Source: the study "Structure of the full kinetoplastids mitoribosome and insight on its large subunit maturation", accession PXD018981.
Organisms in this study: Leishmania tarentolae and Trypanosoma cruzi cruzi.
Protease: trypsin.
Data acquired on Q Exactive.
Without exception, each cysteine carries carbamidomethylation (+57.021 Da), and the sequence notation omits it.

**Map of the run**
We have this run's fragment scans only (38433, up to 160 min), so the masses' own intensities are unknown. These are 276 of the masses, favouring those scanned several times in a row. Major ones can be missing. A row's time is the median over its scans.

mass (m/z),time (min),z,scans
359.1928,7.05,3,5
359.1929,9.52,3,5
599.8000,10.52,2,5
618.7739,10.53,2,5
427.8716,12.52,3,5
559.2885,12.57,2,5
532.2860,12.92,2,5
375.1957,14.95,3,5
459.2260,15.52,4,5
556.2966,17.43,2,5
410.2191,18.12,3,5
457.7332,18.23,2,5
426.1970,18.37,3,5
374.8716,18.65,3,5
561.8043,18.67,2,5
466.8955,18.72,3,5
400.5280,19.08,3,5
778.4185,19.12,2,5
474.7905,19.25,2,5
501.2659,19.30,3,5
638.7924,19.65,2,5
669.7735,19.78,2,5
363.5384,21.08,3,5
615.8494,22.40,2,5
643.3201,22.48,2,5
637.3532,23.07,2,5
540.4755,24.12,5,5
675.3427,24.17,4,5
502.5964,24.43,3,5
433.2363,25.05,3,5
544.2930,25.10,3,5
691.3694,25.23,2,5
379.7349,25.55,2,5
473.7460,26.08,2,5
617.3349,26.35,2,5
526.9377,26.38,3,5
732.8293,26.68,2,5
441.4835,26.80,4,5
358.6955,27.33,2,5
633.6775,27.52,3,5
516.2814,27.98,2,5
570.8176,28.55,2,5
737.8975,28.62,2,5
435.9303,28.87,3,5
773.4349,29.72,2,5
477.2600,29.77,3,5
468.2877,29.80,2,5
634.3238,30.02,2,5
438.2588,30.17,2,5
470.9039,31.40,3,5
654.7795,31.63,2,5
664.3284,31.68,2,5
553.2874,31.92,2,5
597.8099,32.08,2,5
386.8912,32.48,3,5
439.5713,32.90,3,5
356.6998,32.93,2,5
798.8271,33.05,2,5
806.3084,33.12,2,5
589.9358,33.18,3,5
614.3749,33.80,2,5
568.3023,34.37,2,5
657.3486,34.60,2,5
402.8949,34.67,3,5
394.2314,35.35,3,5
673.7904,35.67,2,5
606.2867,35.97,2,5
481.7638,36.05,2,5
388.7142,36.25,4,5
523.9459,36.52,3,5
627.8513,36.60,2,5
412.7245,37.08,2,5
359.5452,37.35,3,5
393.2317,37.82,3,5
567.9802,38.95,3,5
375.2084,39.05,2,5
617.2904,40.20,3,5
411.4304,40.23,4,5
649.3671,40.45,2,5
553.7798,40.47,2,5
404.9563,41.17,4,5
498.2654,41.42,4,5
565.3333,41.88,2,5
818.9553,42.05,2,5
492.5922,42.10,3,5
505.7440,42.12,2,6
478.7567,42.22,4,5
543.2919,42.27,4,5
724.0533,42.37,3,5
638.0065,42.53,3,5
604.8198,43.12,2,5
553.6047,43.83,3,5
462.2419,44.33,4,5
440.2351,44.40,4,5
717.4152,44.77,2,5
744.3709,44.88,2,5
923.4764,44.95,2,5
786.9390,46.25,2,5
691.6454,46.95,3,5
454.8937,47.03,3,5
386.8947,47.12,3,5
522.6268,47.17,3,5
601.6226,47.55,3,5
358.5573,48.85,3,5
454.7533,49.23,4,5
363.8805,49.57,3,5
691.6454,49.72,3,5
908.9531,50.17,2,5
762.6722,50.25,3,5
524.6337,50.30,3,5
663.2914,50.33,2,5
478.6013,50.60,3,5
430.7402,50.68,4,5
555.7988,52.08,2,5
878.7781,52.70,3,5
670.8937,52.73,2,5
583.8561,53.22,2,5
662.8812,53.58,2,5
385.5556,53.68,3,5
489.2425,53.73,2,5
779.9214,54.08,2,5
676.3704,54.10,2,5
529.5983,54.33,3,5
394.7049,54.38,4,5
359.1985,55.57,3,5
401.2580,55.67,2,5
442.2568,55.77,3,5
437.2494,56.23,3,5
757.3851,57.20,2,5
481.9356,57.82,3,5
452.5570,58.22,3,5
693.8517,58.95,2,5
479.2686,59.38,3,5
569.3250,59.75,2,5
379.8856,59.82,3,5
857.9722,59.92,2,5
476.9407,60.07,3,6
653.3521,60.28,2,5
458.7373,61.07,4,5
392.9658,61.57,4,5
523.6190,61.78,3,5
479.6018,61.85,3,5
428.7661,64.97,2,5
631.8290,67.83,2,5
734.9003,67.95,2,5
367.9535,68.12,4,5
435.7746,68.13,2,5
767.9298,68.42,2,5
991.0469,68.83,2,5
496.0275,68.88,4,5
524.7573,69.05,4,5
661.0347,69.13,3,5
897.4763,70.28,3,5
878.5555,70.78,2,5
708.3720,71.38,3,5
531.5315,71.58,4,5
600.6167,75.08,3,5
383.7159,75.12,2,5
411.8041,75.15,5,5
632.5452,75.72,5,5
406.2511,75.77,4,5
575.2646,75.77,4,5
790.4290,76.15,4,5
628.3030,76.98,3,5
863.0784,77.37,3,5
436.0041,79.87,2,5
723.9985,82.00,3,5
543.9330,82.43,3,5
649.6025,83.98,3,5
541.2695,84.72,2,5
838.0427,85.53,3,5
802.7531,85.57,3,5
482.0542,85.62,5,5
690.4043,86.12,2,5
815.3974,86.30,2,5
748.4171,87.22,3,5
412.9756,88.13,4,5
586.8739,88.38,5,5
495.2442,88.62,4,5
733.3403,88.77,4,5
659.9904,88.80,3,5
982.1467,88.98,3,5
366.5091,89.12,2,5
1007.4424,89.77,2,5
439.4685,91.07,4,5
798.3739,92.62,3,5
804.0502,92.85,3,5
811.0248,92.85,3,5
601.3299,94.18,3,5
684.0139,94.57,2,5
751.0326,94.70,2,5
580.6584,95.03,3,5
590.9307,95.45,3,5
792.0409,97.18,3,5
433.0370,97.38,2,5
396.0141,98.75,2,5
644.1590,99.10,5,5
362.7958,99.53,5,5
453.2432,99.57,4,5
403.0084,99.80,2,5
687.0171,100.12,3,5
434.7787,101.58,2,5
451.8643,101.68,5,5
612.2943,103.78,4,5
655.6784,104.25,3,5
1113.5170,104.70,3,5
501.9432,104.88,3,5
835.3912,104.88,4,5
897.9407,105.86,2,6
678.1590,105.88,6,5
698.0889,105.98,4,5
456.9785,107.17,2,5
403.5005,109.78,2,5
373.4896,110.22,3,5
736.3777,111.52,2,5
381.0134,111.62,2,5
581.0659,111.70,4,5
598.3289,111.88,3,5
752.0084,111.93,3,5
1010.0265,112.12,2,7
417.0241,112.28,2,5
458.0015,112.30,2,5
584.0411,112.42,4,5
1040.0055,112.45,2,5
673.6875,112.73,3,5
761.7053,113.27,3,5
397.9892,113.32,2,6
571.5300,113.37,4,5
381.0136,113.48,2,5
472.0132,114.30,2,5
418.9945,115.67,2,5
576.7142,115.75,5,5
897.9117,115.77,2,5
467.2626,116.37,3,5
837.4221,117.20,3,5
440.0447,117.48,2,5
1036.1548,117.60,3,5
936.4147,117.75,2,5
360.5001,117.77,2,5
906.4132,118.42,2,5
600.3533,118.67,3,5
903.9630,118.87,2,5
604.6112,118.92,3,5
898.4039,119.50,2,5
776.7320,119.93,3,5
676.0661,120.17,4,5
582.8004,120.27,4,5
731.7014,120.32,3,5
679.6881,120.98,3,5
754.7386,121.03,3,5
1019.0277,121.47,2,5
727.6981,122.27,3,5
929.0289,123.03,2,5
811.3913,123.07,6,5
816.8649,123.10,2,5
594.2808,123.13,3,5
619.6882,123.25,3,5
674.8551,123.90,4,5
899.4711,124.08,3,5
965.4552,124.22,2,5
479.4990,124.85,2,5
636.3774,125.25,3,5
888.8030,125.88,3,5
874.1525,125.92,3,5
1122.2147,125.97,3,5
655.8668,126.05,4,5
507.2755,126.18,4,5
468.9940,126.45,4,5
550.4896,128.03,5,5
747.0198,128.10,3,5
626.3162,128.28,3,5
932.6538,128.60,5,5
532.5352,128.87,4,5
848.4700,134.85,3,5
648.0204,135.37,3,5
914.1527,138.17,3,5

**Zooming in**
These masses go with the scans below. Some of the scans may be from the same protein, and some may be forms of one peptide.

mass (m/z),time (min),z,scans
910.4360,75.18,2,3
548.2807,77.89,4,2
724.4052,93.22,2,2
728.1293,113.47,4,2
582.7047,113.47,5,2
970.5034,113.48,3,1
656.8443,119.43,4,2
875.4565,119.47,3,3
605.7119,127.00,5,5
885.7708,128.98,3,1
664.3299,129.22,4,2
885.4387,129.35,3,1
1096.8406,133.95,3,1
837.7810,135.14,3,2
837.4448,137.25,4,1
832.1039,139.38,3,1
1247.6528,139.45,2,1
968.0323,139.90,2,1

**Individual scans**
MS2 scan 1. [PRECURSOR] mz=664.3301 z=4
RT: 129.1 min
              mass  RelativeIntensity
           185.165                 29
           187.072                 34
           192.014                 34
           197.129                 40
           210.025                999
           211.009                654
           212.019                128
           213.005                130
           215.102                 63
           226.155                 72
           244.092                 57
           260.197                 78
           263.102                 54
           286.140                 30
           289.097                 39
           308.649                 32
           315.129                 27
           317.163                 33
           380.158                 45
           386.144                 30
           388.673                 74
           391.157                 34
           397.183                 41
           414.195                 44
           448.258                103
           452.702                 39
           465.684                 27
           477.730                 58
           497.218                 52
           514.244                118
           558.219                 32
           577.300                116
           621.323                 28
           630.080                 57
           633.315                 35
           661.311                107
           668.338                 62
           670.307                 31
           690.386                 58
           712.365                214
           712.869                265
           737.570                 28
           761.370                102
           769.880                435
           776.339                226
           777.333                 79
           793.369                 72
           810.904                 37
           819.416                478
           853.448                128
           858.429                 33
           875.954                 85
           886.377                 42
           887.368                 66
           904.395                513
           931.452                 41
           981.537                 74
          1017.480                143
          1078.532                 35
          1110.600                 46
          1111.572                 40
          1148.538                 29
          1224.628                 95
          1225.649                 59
Peak assignments:
y2 +LK 260.197
y4 +GM 448.258
y5 +E 577.300
y6 +I 690.386
y7 +Y 853.448
y8 +K 981.537
y10 +NE 1224.628
y12 2+ +AQ 712.365
y13 2+ +D 769.880
y14 2+ +V 819.416
y15 2+ +I 875.954
b2 +KP 226.155
b4 +CQ 514.244
b5 +F 661.311
b6 +D 776.339
b6 2+ 388.673
b7 +Q 904.395
b7 2+ 452.702
b8 +I 1017.480
y11-NH3 2+ 668.338
y13-NH3 2+ 761.370
y14-NH3 2+ 810.904
b4-NH3 497.218
b6-NH3 2+ 380.158
b7-NH3 887.368
a5 633.315
internal-DA 187.072
internal-VD 215.102
internal-DQ 244.092
internal-FD 263.102
internal-VDA 286.140
internal-CQ 289.097
internal-DAQ 315.129
internal-VDAQ 414.195
y12 2+ 13C 712.869
Top hit: KPCQFDQIVDAQNEKYIEGMLK
How sure: 99%
Source protein: Transketolase-like pyrimidine-binding domain-containing protein (ECC02_003655, A0A7J6YAD1, Trypanosoma cruzi)

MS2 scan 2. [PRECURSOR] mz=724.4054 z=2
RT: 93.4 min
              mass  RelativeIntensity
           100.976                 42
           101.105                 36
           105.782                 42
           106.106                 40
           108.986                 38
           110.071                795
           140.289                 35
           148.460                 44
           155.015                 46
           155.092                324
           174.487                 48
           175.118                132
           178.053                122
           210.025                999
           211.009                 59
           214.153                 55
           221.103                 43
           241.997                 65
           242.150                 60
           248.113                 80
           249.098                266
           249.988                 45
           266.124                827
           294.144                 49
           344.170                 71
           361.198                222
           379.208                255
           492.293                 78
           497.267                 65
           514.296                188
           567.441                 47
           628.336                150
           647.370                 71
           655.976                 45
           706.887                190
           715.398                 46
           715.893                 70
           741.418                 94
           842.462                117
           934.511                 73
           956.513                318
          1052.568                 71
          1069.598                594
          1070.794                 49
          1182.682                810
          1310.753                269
Peak assignments:
y1 +R 175.118
y4 +PLE 514.296
y5 +N 628.336
y6 +L 741.418
y7 +T 842.462
y8 +N 956.513
y9 +L 1069.598
y10 +I 1182.682
y11 +Q 1310.753
b2 +HQ 266.124
b3 +I 379.208
b4 +L 492.293
b8 934.511
y4-NH3 497.267
y9-NH3 1052.568
y11-NH3 2+ 647.370
b2-H2O 248.113
b2-NH3 249.098
b3-H2O 361.198
precursor-H2O 2+ 715.398
precursor-NH3 2+ 715.893
internal-QI-CO 214.153
internal-QI 242.150
imm(H) 110.071
Top hit: HQILNTLNPLER
How sure: 99%
Source protein: Transketolase-like pyrimidine-binding domain-containing protein (ECC02_003655, A0A7J6YAD1, Trypanosoma cruzi)

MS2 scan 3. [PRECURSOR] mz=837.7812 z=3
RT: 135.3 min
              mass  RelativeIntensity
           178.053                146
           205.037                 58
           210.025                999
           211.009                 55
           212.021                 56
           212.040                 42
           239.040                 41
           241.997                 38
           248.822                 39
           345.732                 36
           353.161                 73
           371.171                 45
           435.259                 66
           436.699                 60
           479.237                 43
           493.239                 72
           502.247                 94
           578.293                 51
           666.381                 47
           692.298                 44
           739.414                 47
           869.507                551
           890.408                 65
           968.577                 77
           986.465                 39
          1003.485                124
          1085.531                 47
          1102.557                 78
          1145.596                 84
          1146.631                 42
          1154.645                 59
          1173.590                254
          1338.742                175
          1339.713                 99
Peak assignments:
y8 869.507
y8 2+ 435.259
y9 +V 968.577
y10 +W 1154.645
y12 +PS 1338.742
b5 692.298
b7 +PT 890.408
b8 +L 1003.485
b8 2+ 502.247
b9 +V 1102.557
b10 +A 1173.590
b7-H2O 2+ 436.699
b8-NH3 986.465
b8-H2O 2+ 493.239
b9-NH3 1085.531
b10-H2O 2+ 578.293
b20-H2O 2+ 1145.596
internal-PSW-H2O 353.161
internal-PSW 371.171
internal-PVLENL 666.381
Top hit: QYERDPTLVAPSWVPVLENLGK
How sure: 90%
Source protein: Transketolase-like pyrimidine-binding domain-containing protein (ECC02_003655, A0A7J6YAD1, Trypanosoma cruzi)

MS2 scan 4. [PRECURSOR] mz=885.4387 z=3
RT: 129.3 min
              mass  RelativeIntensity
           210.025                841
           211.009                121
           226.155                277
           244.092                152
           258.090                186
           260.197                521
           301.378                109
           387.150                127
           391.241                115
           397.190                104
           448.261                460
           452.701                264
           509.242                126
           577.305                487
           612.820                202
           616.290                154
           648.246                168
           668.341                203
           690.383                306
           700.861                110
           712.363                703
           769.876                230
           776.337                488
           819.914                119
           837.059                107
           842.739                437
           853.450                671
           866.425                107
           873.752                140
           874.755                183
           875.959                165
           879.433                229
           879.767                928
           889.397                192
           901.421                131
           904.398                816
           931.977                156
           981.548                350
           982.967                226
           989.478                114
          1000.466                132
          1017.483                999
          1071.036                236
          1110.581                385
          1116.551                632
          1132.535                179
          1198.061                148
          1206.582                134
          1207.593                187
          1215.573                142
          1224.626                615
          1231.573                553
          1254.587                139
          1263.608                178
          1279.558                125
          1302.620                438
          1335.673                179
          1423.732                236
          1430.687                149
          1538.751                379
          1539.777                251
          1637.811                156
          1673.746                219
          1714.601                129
Same neutral mass as scan 1, in a different charge state and at about the same time. Recurring here: scan 1's y5, y6, y7, y8, y10, y12 2+, y13 2+ and y15 2+.
Peak assignments:
y2 +LK 260.197
y3 +M 391.241
y4 +G 448.261
y5 +E 577.305
y6 +I 690.383
y7 +Y 853.450
y8 +K 981.548
y9 +E 1110.581
y10 +N 1224.626
y10 2+ 612.820
y12 +AQ 1423.732
y12 2+ 712.363
y13 +D 1538.751
y13 2+ 769.876
y14 +V 1637.811
y15 2+ +I 875.959
y18 2+ +FDQ 1071.036
y21 2+ +PCQ 1263.608
y21 3+ 842.739
b2 +KP 226.155
b6 776.337
b7 +Q 904.398
b7 2+ 452.701
b8 +I 1017.483
b8 2+ 509.242
b9 +V 1116.551
b10 +D 1231.573
b10 2+ 616.290
b11 +A 1302.620
b12 +Q 1430.687
b14 +NE 1673.746
b15 2+ +K 901.421
b16 2+ +Y 982.967
b19 2+ +IEG 1132.535
b20 2+ +M 1198.061
b21 2+ +L 1254.587
y10-NH3 1207.593
y11-NH3 1335.673
y11-NH3 2+ 668.341
y20-NH3 2+ 1206.582
b8-NH3 1000.466
precursor-H2O 3+ 879.433
precursor-NH3 3+ 879.767
internal-DQ 244.092
internal-PC 258.090
internal-PCQFD 648.246
Top hit: KPCQFDQIVDAQNEKYIEGMLK
How sure: 99%
Source protein: Transketolase-like pyrimidine-binding domain-containing protein (ECC02_003655, A0A7J6YAD1, Trypanosoma cruzi)

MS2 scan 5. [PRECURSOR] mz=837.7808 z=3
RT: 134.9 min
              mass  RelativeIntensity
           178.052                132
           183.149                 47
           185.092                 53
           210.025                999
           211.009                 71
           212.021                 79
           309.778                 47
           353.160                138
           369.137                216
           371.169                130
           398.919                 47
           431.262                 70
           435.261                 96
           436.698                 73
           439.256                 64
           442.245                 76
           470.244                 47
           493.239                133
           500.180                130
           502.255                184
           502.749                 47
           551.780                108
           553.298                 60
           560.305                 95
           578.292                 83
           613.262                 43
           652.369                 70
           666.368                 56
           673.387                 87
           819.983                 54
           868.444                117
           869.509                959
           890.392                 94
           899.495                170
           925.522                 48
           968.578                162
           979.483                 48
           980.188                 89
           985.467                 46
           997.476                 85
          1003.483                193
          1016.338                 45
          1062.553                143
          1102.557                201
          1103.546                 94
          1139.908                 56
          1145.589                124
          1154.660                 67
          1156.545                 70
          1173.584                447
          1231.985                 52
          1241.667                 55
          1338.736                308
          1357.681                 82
Same precursor as scan 3 and at about the same time. The peaks in common include scan 3's b8 2+, b9, b10, y8, y8 2+, y9, y10 and y12.
Peak assignments:
y4 431.262
y5 +E 560.305
y6 +L 673.387
y8 +PV 869.509
y8 2+ 435.261
y9 +V 968.578
y10 +W 1154.660
y11 +S 1241.667
y12 +P 1338.736
b7 890.392
b8 +L 1003.483
b8 2+ 502.255
b9 +V 1102.557
b9 2+ 551.780
b10 +A 1173.584
b12 +PS 1357.681
b7-H2O 2+ 436.698
b8-H2O 985.467
b8-H2O 2+ 493.239
b10-NH3 1156.545
b10-H2O 2+ 578.292
b20-H2O 2+ 1145.589
internal-PS 185.092
internal-PSW-H2O 353.160
internal-PSW 371.169
internal-PVLE 439.256
internal-PVLEN 553.298
Top hit: QYERDPTLVAPSWVPVLENLGK
How sure: 99%
Source protein: Transketolase-like pyrimidine-binding domain-containing protein (ECC02_003655, A0A7J6YAD1, Trypanosoma cruzi)

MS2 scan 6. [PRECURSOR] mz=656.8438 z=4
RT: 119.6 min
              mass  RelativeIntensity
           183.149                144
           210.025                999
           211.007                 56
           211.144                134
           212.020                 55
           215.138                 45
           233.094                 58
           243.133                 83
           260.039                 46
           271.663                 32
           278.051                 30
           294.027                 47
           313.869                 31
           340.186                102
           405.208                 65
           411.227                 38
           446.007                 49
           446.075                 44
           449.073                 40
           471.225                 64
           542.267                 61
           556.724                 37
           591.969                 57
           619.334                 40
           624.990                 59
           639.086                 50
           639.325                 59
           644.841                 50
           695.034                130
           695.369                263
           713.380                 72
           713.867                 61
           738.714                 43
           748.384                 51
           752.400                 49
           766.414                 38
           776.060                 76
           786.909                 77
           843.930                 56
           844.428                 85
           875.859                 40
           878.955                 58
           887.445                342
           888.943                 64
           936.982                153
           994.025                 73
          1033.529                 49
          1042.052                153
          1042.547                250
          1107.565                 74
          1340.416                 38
Peak assignments:
y3 +TER 405.208
y5 +TL 619.334
y6 +E 748.384
y11 2+ 644.841
y12 2+ +H 713.380
y13 2+ +F 786.909
y14 2+ +N 843.930
y15 2+ +S 887.445
y15 3+ 591.969
y16 2+ +V 936.982
y16 3+ 624.990
y18 2+ +PL 1042.052
y18 3+ 695.034
y19 2+ +M 1107.565
y19 3+ 738.714
y22 4+ +PLE 639.086
b4 411.227
b5 +M 542.267
b6 +P 639.325
b7 +L 752.400
y18-NH3 2+ 1033.529
internal-PLE 340.186
internal-PLEM 471.225
y18 3+ 13C 695.369
y14 2+ 13C 844.428
y18 2+ 13C 1042.547
Top hit: APLEMPLVSNFHRPTSVETLTER
How sure: 99%
Source protein: Transketolase-like pyrimidine-binding domain-containing protein (ECC02_003655, A0A7J6YAD1, Trypanosoma cruzi)

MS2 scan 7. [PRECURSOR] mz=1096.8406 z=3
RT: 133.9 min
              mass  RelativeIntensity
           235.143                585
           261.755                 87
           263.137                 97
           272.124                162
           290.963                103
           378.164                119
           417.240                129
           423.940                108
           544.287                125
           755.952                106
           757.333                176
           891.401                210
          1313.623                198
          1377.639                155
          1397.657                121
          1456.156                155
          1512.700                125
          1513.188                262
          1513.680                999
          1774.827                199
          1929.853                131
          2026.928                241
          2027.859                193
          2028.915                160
Peak assignments:
y3 +LER 417.240
y7 891.401
y13 1513.680
y13 2+ 757.333
y17 1929.853
y18 +P 2026.928
y24 2+ 1377.639
y27 2+ +DGV 1513.188
b2 +YV 263.137
b3 +D 378.164
b16 1774.827
b19-NH3 2028.915
a2 235.143
internal-VDG 272.124
Top hit: YVDGVESQVFHPSTLDPSSFGFTEEDLER as its M+1 isotope
How sure: 90%
Source protein: Transketolase-like pyrimidine-binding domain-containing protein (ECC02_003655, A0A7J6YAD1, Trypanosoma cruzi)

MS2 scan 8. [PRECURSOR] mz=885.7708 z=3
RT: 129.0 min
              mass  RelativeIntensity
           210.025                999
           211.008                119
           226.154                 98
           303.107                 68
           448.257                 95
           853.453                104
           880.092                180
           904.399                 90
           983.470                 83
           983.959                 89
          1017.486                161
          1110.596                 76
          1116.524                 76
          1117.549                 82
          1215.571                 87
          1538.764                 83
Peak assignments:
y4 448.257
y7 +YIE 853.453
y9 +EK 1110.596
y13 1538.764
b2 +KP 226.154
b7 904.399
b8 +I 1017.486
Top hit: KPCQFDQIVDAQNEKYIEGMLK as its M+1 isotope
How sure: 85%
Source protein: Transketolase-like pyrimidine-binding domain-containing protein (ECC02_003655, A0A7J6YAD1, Trypanosoma cruzi)

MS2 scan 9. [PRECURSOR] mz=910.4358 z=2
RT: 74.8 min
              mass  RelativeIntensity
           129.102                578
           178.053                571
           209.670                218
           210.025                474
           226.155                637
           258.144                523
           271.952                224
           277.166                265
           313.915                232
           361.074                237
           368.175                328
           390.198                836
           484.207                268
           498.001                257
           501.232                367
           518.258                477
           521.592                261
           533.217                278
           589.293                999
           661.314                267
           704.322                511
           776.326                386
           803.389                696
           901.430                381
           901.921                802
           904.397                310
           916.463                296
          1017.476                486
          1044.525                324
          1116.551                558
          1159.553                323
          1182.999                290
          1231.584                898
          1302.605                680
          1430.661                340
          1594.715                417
Against scan 1, the neutral mass is about 834.43 Da lighter. Shared peaks include scan 1's b2, b5, b6, b7 and b8. Moved by the same mass: that scan's y10 to 390.198 (y3 here).
Peak assignments:
y3 +NEK 390.198
y4 +Q 518.258
y5 +A 589.293
y6 +D 704.322
y7 +V 803.389
y8 +I 916.463
y9 +Q 1044.525
y10 +D 1159.553
y13 +CQF 1594.715
b2 +KP 226.155
b5 +CQF 661.314
b6 +D 776.326
b7 +Q 904.397
b8 +I 1017.476
b9 +V 1116.551
b10 +D 1231.584
b11 +A 1302.605
b12 +Q 1430.661
y1-H2O 129.102
y2-H2O 258.144
y4-NH3 501.232
b3-H2O 368.175
precursor-H2O 2+ 901.430
precursor-NH3 2+ 901.921
internal-PCQF 533.217
Top hit: KPCQFDQIVDAQNEK
How sure: 99%
Source protein: Transketolase-like pyrimidine-binding domain-containing protein (ECC02_003655, A0A7J6YAD1, Trypanosoma cruzi)

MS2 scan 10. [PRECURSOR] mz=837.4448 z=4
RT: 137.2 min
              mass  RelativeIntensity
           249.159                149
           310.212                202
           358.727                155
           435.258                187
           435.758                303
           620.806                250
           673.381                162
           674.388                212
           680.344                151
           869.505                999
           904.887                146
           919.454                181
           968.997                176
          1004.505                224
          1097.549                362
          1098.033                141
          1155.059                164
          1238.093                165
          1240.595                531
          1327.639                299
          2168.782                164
Peak assignments:
y6 673.381
y8 +PV 869.505
y8 2+ 435.258
b15 2+ 919.454
b16 2+ +V 968.997
b17 2+ +A 1004.505
a2 249.159
internal-PVL 310.212
y8 2+ 13C 435.758
y6 13C 674.388
Top hit: YIEGMLKQYERDPTLVAPSWVPVLENLGK as its M+1 isotope
How sure: 60%
Source protein: Transketolase-like pyrimidine-binding domain-containing protein (ECC02_003655, A0A7J6YAD1, Trypanosoma cruzi), if the peptide is right

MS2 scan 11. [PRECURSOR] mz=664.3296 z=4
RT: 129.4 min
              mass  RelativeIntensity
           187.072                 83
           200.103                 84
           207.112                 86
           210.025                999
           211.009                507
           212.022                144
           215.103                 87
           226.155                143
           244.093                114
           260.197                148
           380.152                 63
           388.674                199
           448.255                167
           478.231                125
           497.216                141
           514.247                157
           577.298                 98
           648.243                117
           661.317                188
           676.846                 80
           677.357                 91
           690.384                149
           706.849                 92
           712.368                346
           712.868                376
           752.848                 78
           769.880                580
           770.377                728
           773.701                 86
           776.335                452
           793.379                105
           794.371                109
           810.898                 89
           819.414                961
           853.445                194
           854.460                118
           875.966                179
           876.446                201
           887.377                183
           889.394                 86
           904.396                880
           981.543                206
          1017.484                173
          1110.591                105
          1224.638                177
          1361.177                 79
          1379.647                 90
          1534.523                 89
Same precursor as scan 1 and at about the same time. Recurring here: scan 1's y6, y7, y8, y10, y12 2+, y13 2+, y14 2+ and y15 2+.
Peak assignments:
y2 +LK 260.197
y4 +GM 448.255
y5 +E 577.298
y6 +I 690.384
y7 +Y 853.445
y8 +K 981.543
y9 +E 1110.591
y10 +N 1224.638
y11 2+ +Q 676.846
y12 2+ +A 712.368
y13 2+ +D 769.880
y14 2+ +V 819.414
y15 2+ +I 875.966
b2 +KP 226.155
b4 +CQ 514.247
b5 +F 661.317
b6 +D 776.335
b6 2+ 388.674
b7 +Q 904.396
b8 +I 1017.484
y14-NH3 2+ 810.898
b4-NH3 497.216
b7-NH3 887.377
internal-DA 187.072
internal-AQ 200.103
internal-VD 215.103
internal-DQ 244.093
internal-PCQFD 648.243
y12 2+ 13C 712.868
y13 2+ 13C 770.377
Top hit: KPCQFDQIVDAQNEKYIEGMLK
How sure: 99%
Source protein: Transketolase-like pyrimidine-binding domain-containing protein (ECC02_003655, A0A7J6YAD1, Trypanosoma cruzi)

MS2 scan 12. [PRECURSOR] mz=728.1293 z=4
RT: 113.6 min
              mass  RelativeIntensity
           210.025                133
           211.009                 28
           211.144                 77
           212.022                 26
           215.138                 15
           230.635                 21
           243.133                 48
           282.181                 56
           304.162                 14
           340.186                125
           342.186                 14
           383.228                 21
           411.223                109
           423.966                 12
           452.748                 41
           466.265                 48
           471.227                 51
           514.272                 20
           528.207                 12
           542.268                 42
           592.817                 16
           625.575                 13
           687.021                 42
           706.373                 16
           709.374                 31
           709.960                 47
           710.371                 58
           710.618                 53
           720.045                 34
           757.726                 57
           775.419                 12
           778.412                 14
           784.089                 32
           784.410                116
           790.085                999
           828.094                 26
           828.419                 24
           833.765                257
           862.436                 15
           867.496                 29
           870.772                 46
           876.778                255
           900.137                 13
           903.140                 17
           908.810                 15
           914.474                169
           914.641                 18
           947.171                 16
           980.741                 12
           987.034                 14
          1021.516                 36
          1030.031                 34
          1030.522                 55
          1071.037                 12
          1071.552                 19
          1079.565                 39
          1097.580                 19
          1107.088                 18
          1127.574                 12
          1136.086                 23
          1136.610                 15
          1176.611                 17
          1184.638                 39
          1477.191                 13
Against scan 6, this peptide measures about 285.14 Da heavier. Shared peaks include scan 6's b4 and b5. Moved by the same mass, divided by the ion's charge: scan 6's y15 2+ to 1030.031 (y17 2+ here), y15 3+ to 687.021 (y17 3+ here), y16 2+ to 1079.565 (y18 2+ here), y16 3+ to 720.045 (y18 3+ here), y18 2+ to 1184.638 (y20 2+ here).
Peak assignments:
y2 +ER 304.162
y3 2+ +R 230.635
y7 2+ 452.748
y12 2+ 709.374
y17 2+ 1030.031
y17 3+ 687.021
y18 2+ +V 1079.565
y18 3+ 720.045
y19 2+ +L 1136.086
y19 3+ 757.726
y20 2+ +P 1184.638
y20 3+ 790.085
y21 3+ +M 833.765
y22 3+ +E 876.778
y23 3+ +L 914.474
y24 4+ +P 710.371
b3 +APL 282.181
b4 +E 411.223
b5 +M 542.268
y13-H2O 2+ 778.412
y17-NH3 2+ 1021.516
y18-NH3 2+ 1071.037
y19-NH3 2+ 1127.574
a4 383.228
a5 514.272
internal-PL 211.144
internal-TL 215.138
internal-LE 243.133
internal-PLE 340.186
internal-MPL 342.186
internal-PLEM 471.227
y24 4+ 13C 710.618
Top hit: APLEMPLVSNFHRPTSVETLTERER
How sure: 90%
Source protein: Transketolase-like pyrimidine-binding domain-containing protein (ECC02_003655, A0A7J6YAD1, Trypanosoma cruzi)

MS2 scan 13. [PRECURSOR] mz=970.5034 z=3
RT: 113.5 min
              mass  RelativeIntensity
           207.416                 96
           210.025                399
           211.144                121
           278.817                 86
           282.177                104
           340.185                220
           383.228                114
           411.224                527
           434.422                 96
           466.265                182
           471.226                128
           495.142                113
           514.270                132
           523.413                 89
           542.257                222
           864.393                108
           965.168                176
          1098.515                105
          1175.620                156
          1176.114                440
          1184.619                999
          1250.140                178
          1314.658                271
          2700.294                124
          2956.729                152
Same neutral mass as scan 12, in a different charge state and at about the same time. Shared peaks include scan 12's b3, b4, b5 and y20 2+.
Peak assignments:
y20 2+ 1184.619
y21 2+ +M 1250.140
y22 2+ +E 1314.658
b3 +APL 282.177
b4 +E 411.224
b5 +M 542.257
y20-H2O 2+ 1175.620
y20-NH3 2+ 1176.114
a4 383.228
a5 514.270
internal-PL 211.144
internal-PLE 340.185
internal-PLEM 471.226
Top hit: APLEMPLVSNFHRPTSVETLTERER
How sure: 60%
Source protein: Transketolase-like pyrimidine-binding domain-containing protein (ECC02_003655, A0A7J6YAD1, Trypanosoma cruzi), if the peptide is right

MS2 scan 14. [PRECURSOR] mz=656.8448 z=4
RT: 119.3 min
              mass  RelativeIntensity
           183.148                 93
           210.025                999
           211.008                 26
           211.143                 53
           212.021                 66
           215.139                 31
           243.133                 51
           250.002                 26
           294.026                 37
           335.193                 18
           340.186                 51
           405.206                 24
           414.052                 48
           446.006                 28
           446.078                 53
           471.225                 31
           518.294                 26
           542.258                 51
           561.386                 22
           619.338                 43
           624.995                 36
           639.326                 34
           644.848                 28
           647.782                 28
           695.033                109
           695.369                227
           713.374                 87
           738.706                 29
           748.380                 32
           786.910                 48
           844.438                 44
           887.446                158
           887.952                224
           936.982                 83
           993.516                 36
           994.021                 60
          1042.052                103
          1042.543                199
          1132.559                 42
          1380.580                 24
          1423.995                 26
Same precursor as scan 6 and at about the same time. Shared peaks include that scan's y12 2+, y13 2+, y15 2+, y16 2+, y16 3+, y18 2+, y18 3+ and y19 3+.
Peak assignments:
y3 +TER 405.206
y4 +L 518.294
y5 +T 619.338
y6 +E 748.380
y11 2+ 644.848
y12 2+ +H 713.374
y13 2+ +F 786.910
y15 2+ +SN 887.446
y16 2+ +V 936.982
y16 3+ 624.995
y17 2+ +L 993.516
y18 2+ +P 1042.052
y18 3+ 695.033
y19 3+ +M 738.706
b5 542.258
b6 +P 639.326
internal-PLE 340.186
internal-PLEM 471.225
y18 3+ 13C 695.369
y15 2+ 13C 887.952
y17 2+ 13C 994.021
Top hit: APLEMPLVSNFHRPTSVETLTER
How sure: 99%
Source protein: Transketolase-like pyrimidine-binding domain-containing protein (ECC02_003655, A0A7J6YAD1, Trypanosoma cruzi)

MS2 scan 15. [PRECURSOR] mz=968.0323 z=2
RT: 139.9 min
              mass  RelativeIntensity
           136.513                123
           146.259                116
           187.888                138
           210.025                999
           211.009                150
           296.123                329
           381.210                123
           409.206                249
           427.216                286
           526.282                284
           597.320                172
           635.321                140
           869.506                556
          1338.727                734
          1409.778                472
Compared with scan 5, the neutral mass is about 576.27 Da lighter. The peaks in common include scan 5's y8 and y12. Shifted by that mass: that scan's b8 to 427.216 (b4 here), b9 to 526.282 (b5 here), b10 to 597.320 (b6 here).
Peak assignments:
y8 869.506
y12 1338.727
y13 +A 1409.778
b4 427.216
b5 +V 526.282
b6 +A 597.320
b3-H2O 296.123
b4-H2O 409.206
Top hit: DPTLVAPSWVPVLENLGK
How sure: 60%
Source protein: Transketolase-like pyrimidine-binding domain-containing protein (ECC02_003655, A0A7J6YAD1, Trypanosoma cruzi), if the peptide is right

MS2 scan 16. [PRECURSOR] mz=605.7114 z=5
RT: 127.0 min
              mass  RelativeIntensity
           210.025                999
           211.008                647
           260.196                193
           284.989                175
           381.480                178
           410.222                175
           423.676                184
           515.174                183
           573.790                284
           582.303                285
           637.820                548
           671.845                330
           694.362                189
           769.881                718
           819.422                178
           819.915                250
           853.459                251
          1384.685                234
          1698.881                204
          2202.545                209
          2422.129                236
Against scan 4, this peptide measures about 370.23 Da heavier. The peaks in common include scan 4's y2, y7 and y13 2+. Shifted by that mass, divided by the ion's charge: that scan's b7 2+ to 637.820 (b10 2+ here), b8 2+ to 694.362 (b11 2+ here).
Peak assignments:
y2 +LK 260.196
y7 853.459
y13 2+ 769.881
y14 2+ +V 819.422
b9 2+ 573.790
b10 2+ +Q 637.820
b11 2+ +I 694.362
Top hit: TIRKPCQFDQIVDAQNEKYIEGMLK
How sure: 90%
Source protein: Transketolase-like pyrimidine-binding domain-containing protein (ECC02_003655, A0A7J6YAD1, Trypanosoma cruzi)

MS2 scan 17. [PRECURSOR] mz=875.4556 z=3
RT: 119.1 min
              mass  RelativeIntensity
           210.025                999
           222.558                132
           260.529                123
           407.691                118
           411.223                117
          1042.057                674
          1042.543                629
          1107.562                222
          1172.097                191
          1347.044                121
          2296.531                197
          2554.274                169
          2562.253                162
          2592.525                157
Same neutral mass as scan 6, at another charge and at about the same time. The peaks in common include that scan's b4, y18 2+ and y19 2+.
Peak assignments:
y18 2+ 1042.057
y19 2+ +M 1107.562
y20 2+ +E 1172.097
b4 411.223
Top hit: APLEMPLVSNFHRPTSVETLTER
How sure: 60%
Source protein: Transketolase-like pyrimidine-binding domain-containing protein (ECC02_003655, A0A7J6YAD1, Trypanosoma cruzi), if the peptide is right

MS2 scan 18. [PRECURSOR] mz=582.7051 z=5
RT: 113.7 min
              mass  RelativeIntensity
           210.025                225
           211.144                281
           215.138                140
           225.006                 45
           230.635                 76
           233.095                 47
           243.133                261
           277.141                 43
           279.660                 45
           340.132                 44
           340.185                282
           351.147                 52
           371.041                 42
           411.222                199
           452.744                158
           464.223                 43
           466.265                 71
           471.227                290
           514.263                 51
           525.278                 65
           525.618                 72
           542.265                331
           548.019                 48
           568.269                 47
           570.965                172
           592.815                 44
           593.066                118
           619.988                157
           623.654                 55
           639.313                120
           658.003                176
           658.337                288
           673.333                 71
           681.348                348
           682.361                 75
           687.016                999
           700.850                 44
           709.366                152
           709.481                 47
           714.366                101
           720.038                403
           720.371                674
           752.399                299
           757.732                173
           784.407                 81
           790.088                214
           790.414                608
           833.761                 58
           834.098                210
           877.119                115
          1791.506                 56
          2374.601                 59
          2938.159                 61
The same neutral mass as scan 12, at another charge and at about the same time. The peaks in common include scan 12's y3 2+, y7 2+, y12 2+, y17 3+, y18 3+, y19 3+, y20 3+ and y21 3+.
Peak assignments:
y3 2+ +RER 230.635
y7 2+ 452.744
y12 2+ 709.366
y13 3+ +R 525.278
y14 3+ +H 570.965
y15 3+ +F 619.988
y16 3+ +N 658.003
y17 3+ +S 687.016
y18 3+ +V 720.038
y19 3+ +L 757.732
y20 3+ +P 790.088
y21 3+ +M 833.761
b4 411.222
b5 +M 542.265
b6 +P 639.313
b7 +L 752.399
y5-NH3 673.333
y12-NH3 2+ 700.850
internal-PL 211.144
internal-TL 215.138
internal-LE 243.133
internal-PLE 340.185
internal-PLEM 471.227
y16 3+ 13C 658.337
y18 3+ 13C 720.371
Top hit: APLEMPLVSNFHRPTSVETLTERER
How sure: 99%
Source protein: Transketolase-like pyrimidine-binding domain-containing protein (ECC02_003655, A0A7J6YAD1, Trypanosoma cruzi)

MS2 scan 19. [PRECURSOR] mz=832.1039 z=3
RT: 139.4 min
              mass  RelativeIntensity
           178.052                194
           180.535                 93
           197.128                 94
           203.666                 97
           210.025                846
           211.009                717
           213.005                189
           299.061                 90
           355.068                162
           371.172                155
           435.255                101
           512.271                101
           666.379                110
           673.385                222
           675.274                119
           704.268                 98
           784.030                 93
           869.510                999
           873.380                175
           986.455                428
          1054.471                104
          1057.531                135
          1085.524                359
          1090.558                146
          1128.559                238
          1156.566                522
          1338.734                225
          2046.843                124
Relative to scan 5, the neutral mass is about 17.03 Da lighter. Recurring here: scan 5's y6, y8, y8 2+ and y12. Moved by the same mass: that scan's b7 to 873.380, b8 to 986.455, b9 to 1085.524, b10 to 1156.566.
Peak assignments:
y6 673.385
y8 +PV 869.510
y8 2+ 435.255
y12 1338.734
b5 675.274
b7 +PT 873.380
b8 +L 986.455
b9 +V 1085.524
b10 +A 1156.566
a9 1057.531
a10 1128.559
internal-VP 197.128
internal-PSW 371.172
internal-PVLENL 666.379
Top hit: (pyro)-QYERDPTLVAPSWVPVLENLGK
How sure: 90%
Source protein: Transketolase-like pyrimidine-binding domain-containing protein (ECC02_003655, A0A7J6YAD1, Trypanosoma cruzi)

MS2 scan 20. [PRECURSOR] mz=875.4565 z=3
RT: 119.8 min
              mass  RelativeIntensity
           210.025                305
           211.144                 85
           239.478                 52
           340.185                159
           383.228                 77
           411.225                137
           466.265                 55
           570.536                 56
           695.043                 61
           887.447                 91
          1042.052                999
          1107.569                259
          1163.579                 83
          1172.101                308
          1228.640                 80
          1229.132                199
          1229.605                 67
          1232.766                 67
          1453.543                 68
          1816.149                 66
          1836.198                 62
Same neutral mass as scan 6, at another charge and at about the same time. The peaks in common include that scan's b4, y15 2+, y18 2+ and y19 2+.
Peak assignments:
y15 2+ 887.447
y18 2+ +PLV 1042.052
y19 2+ +M 1107.569
y20 2+ +E 1172.101
y21 2+ +L 1228.640
b4 411.225
y20-NH3 2+ 1163.579
a4 383.228
internal-PL 211.144
internal-PLE 340.185
y21 2+ 13C 1229.132
Top hit: APLEMPLVSNFHRPTSVETLTER
How sure: 60%
Source protein: Transketolase-like pyrimidine-binding domain-containing protein (ECC02_003655, A0A7J6YAD1, Trypanosoma cruzi), if the peptide is right

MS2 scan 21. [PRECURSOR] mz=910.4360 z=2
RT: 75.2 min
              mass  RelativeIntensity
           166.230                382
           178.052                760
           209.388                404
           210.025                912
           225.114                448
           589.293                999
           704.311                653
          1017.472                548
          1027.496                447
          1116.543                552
Same precursor as scan 9 and at about the same time. Shared peaks include that scan's b8, b9, y5 and y6.
Peak assignments:
y5 589.293
y6 +D 704.311
b8 1017.472
b9 +V 1116.543
y9-NH3 1027.496
Top hit: KPCQFDQIVDAQNEK
How sure: 60%
Source protein: Transketolase-like pyrimidine-binding domain-containing protein (ECC02_003655, A0A7J6YAD1, Trypanosoma cruzi), if the peptide is right

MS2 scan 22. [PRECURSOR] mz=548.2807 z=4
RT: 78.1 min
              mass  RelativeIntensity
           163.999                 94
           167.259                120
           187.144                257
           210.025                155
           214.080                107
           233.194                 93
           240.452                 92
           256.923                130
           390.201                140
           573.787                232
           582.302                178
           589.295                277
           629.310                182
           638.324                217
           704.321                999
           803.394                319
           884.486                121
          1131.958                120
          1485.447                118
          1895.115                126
Relative to scan 9, this peptide measures about 370.24 Da heavier. Recurring here: that scan's y3, y5, y6 and y7.
Peak assignments:
y3 +NEK 390.201
y5 +AQ 589.295
y6 +D 704.321
y7 +V 803.394
b7 884.486
b9 2+ +FD 573.787
b10-NH3 2+ 629.310
a2 187.144
Top hit: TIRKPCQFDQIVDAQNEK
How sure: 90%
Source protein: Transketolase-like pyrimidine-binding domain-containing protein (ECC02_003655, A0A7J6YAD1, Trypanosoma cruzi)

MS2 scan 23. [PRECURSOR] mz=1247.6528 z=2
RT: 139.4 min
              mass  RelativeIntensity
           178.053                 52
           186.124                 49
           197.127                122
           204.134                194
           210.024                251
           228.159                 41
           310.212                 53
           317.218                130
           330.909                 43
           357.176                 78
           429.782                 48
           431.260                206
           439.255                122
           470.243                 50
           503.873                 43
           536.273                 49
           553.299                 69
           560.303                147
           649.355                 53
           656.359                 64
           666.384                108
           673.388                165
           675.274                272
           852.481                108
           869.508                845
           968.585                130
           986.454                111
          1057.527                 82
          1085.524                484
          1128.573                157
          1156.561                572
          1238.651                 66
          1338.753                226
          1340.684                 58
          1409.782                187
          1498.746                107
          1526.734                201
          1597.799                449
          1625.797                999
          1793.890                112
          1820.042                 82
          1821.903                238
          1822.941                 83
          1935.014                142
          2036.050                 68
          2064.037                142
Same neutral mass as scan 19, in a different charge state and at about the same time. Shared peaks include that scan's b5, b8, b9, b10, y6, y8 and y12.
Peak assignments:
y2 +GK 204.134
y3 +L 317.218
y4 +N 431.260
y5 +E 560.303
y6 +L 673.388
y8 +PV 869.508
y9 +V 968.585
y12 +PSW 1338.753
y13 +A 1409.782
y17 1820.042
b5 675.274
b8 +PTL 986.454
b9 +V 1085.524
b10 +A 1156.561
b13 +PSW 1526.734
b14 +V 1625.797
b16 +PV 1821.903
b17 +L 1935.014
b18 +E 2064.037
y2-H2O 186.124
y6-NH3 656.359
y8-NH3 852.481
a9 1057.527
a10 1128.573
a14 1597.799
a18 2036.050
precursor-H2O 2+ 1238.651
internal-VP 197.127
internal-PVL 310.212
internal-LEN 357.176
internal-PVLE 439.255
internal-PSWV 470.243
internal-PVLEN 553.299
internal-PVLENL 666.384
Top hit: (pyro)-QYERDPTLVAPSWVPVLENLGK
How sure: 99%
Source protein: Transketolase-like pyrimidine-binding domain-containing protein (ECC02_003655, A0A7J6YAD1, Trypanosoma cruzi)

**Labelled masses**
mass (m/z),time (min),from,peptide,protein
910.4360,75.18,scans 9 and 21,KPCQFDQIVDAQNEK,Transketolase-like pyrimidine-binding domain-containing protein (A0A7J6YAD1)
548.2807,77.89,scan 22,TIRKPCQFDQIVDAQNEK,Transketolase-like pyrimidine-binding domain-containing protein (A0A7J6YAD1)
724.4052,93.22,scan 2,HQILNTLNPLER,Transketolase-like pyrimidine-binding domain-containing protein (A0A7J6YAD1)
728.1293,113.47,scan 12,APLEMPLVSNFHRPTSVETLTERER,Transketolase-like pyrimidine-binding domain-containing protein (A0A7J6YAD1)
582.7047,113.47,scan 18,APLEMPLVSNFHRPTSVETLTERER,Transketolase-like pyrimidine-binding domain-containing protein (A0A7J6YAD1)
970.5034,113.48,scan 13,APLEMPLVSNFHRPTSVETLTERER (uncertain),"Transketolase-like pyrimidine-binding domain-containing protein (A0A7J6YAD1), if the peptide is right"
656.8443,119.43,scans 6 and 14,APLEMPLVSNFHRPTSVETLTER,Transketolase-like pyrimidine-binding domain-containing protein (A0A7J6YAD1)
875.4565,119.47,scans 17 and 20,APLEMPLVSNFHRPTSVETLTER (uncertain),"Transketolase-like pyrimidine-binding domain-containing protein (A0A7J6YAD1), if the peptide is right"
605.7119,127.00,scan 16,TIRKPCQFDQIVDAQNEKYIEGMLK,Transketolase-like pyrimidine-binding domain-containing protein (A0A7J6YAD1)
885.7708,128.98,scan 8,KPCQFDQIVDAQNEKYIEGMLK as its M+1 isotope,Transketolase-like pyrimidine-binding domain-containing protein (A0A7J6YAD1)
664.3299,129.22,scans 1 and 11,KPCQFDQIVDAQNEKYIEGMLK,Transketolase-like pyrimidine-binding domain-containing protein (A0A7J6YAD1)
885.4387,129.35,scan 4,KPCQFDQIVDAQNEKYIEGMLK,Transketolase-like pyrimidine-binding domain-containing protein (A0A7J6YAD1)
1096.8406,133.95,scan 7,YVDGVESQVFHPSTLDPSSFGFTEEDLER as its M+1 isotope,Transketolase-like pyrimidine-binding domain-containing protein (A0A7J6YAD1)
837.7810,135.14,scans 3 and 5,QYERDPTLVAPSWVPVLENLGK,Transketolase-like pyrimidine-binding domain-containing protein (A0A7J6YAD1)
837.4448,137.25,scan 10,YIEGMLKQYERDPTLVAPSWVPVLENLGK as its M+1 isotope (uncertain),"Transketolase-like pyrimidine-binding domain-containing protein (A0A7J6YAD1), if the peptide is right"
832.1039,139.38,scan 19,(pyro)-QYERDPTLVAPSWVPVLENLGK,Transketolase-like pyrimidine-binding domain-containing protein (A0A7J6YAD1)
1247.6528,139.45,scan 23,(pyro)-QYERDPTLVAPSWVPVLENLGK,Transketolase-like pyrimidine-binding domain-containing protein (A0A7J6YAD1)
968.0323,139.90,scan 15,DPTLVAPSWVPVLENLGK (uncertain),"Transketolase-like pyrimidine-binding domain-containing protein (A0A7J6YAD1), if the peptide is right"

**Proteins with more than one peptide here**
- Scans 1, 2, 3, 4, 5, 6, 7, 8, 9, 11, 12, 14, 16, 18, 19, 22 and 23: 9 peptides of Transketolase-like pyrimidine-binding domain-containing protein (ECC02_003655, A0A7J6YAD1, Trypanosoma cruzi). These scans cover residues 27-98, 126-154 and 210-221 of its 1007 residues. Scans 10, 13, 15, 17, 20 and 21 may belong here too.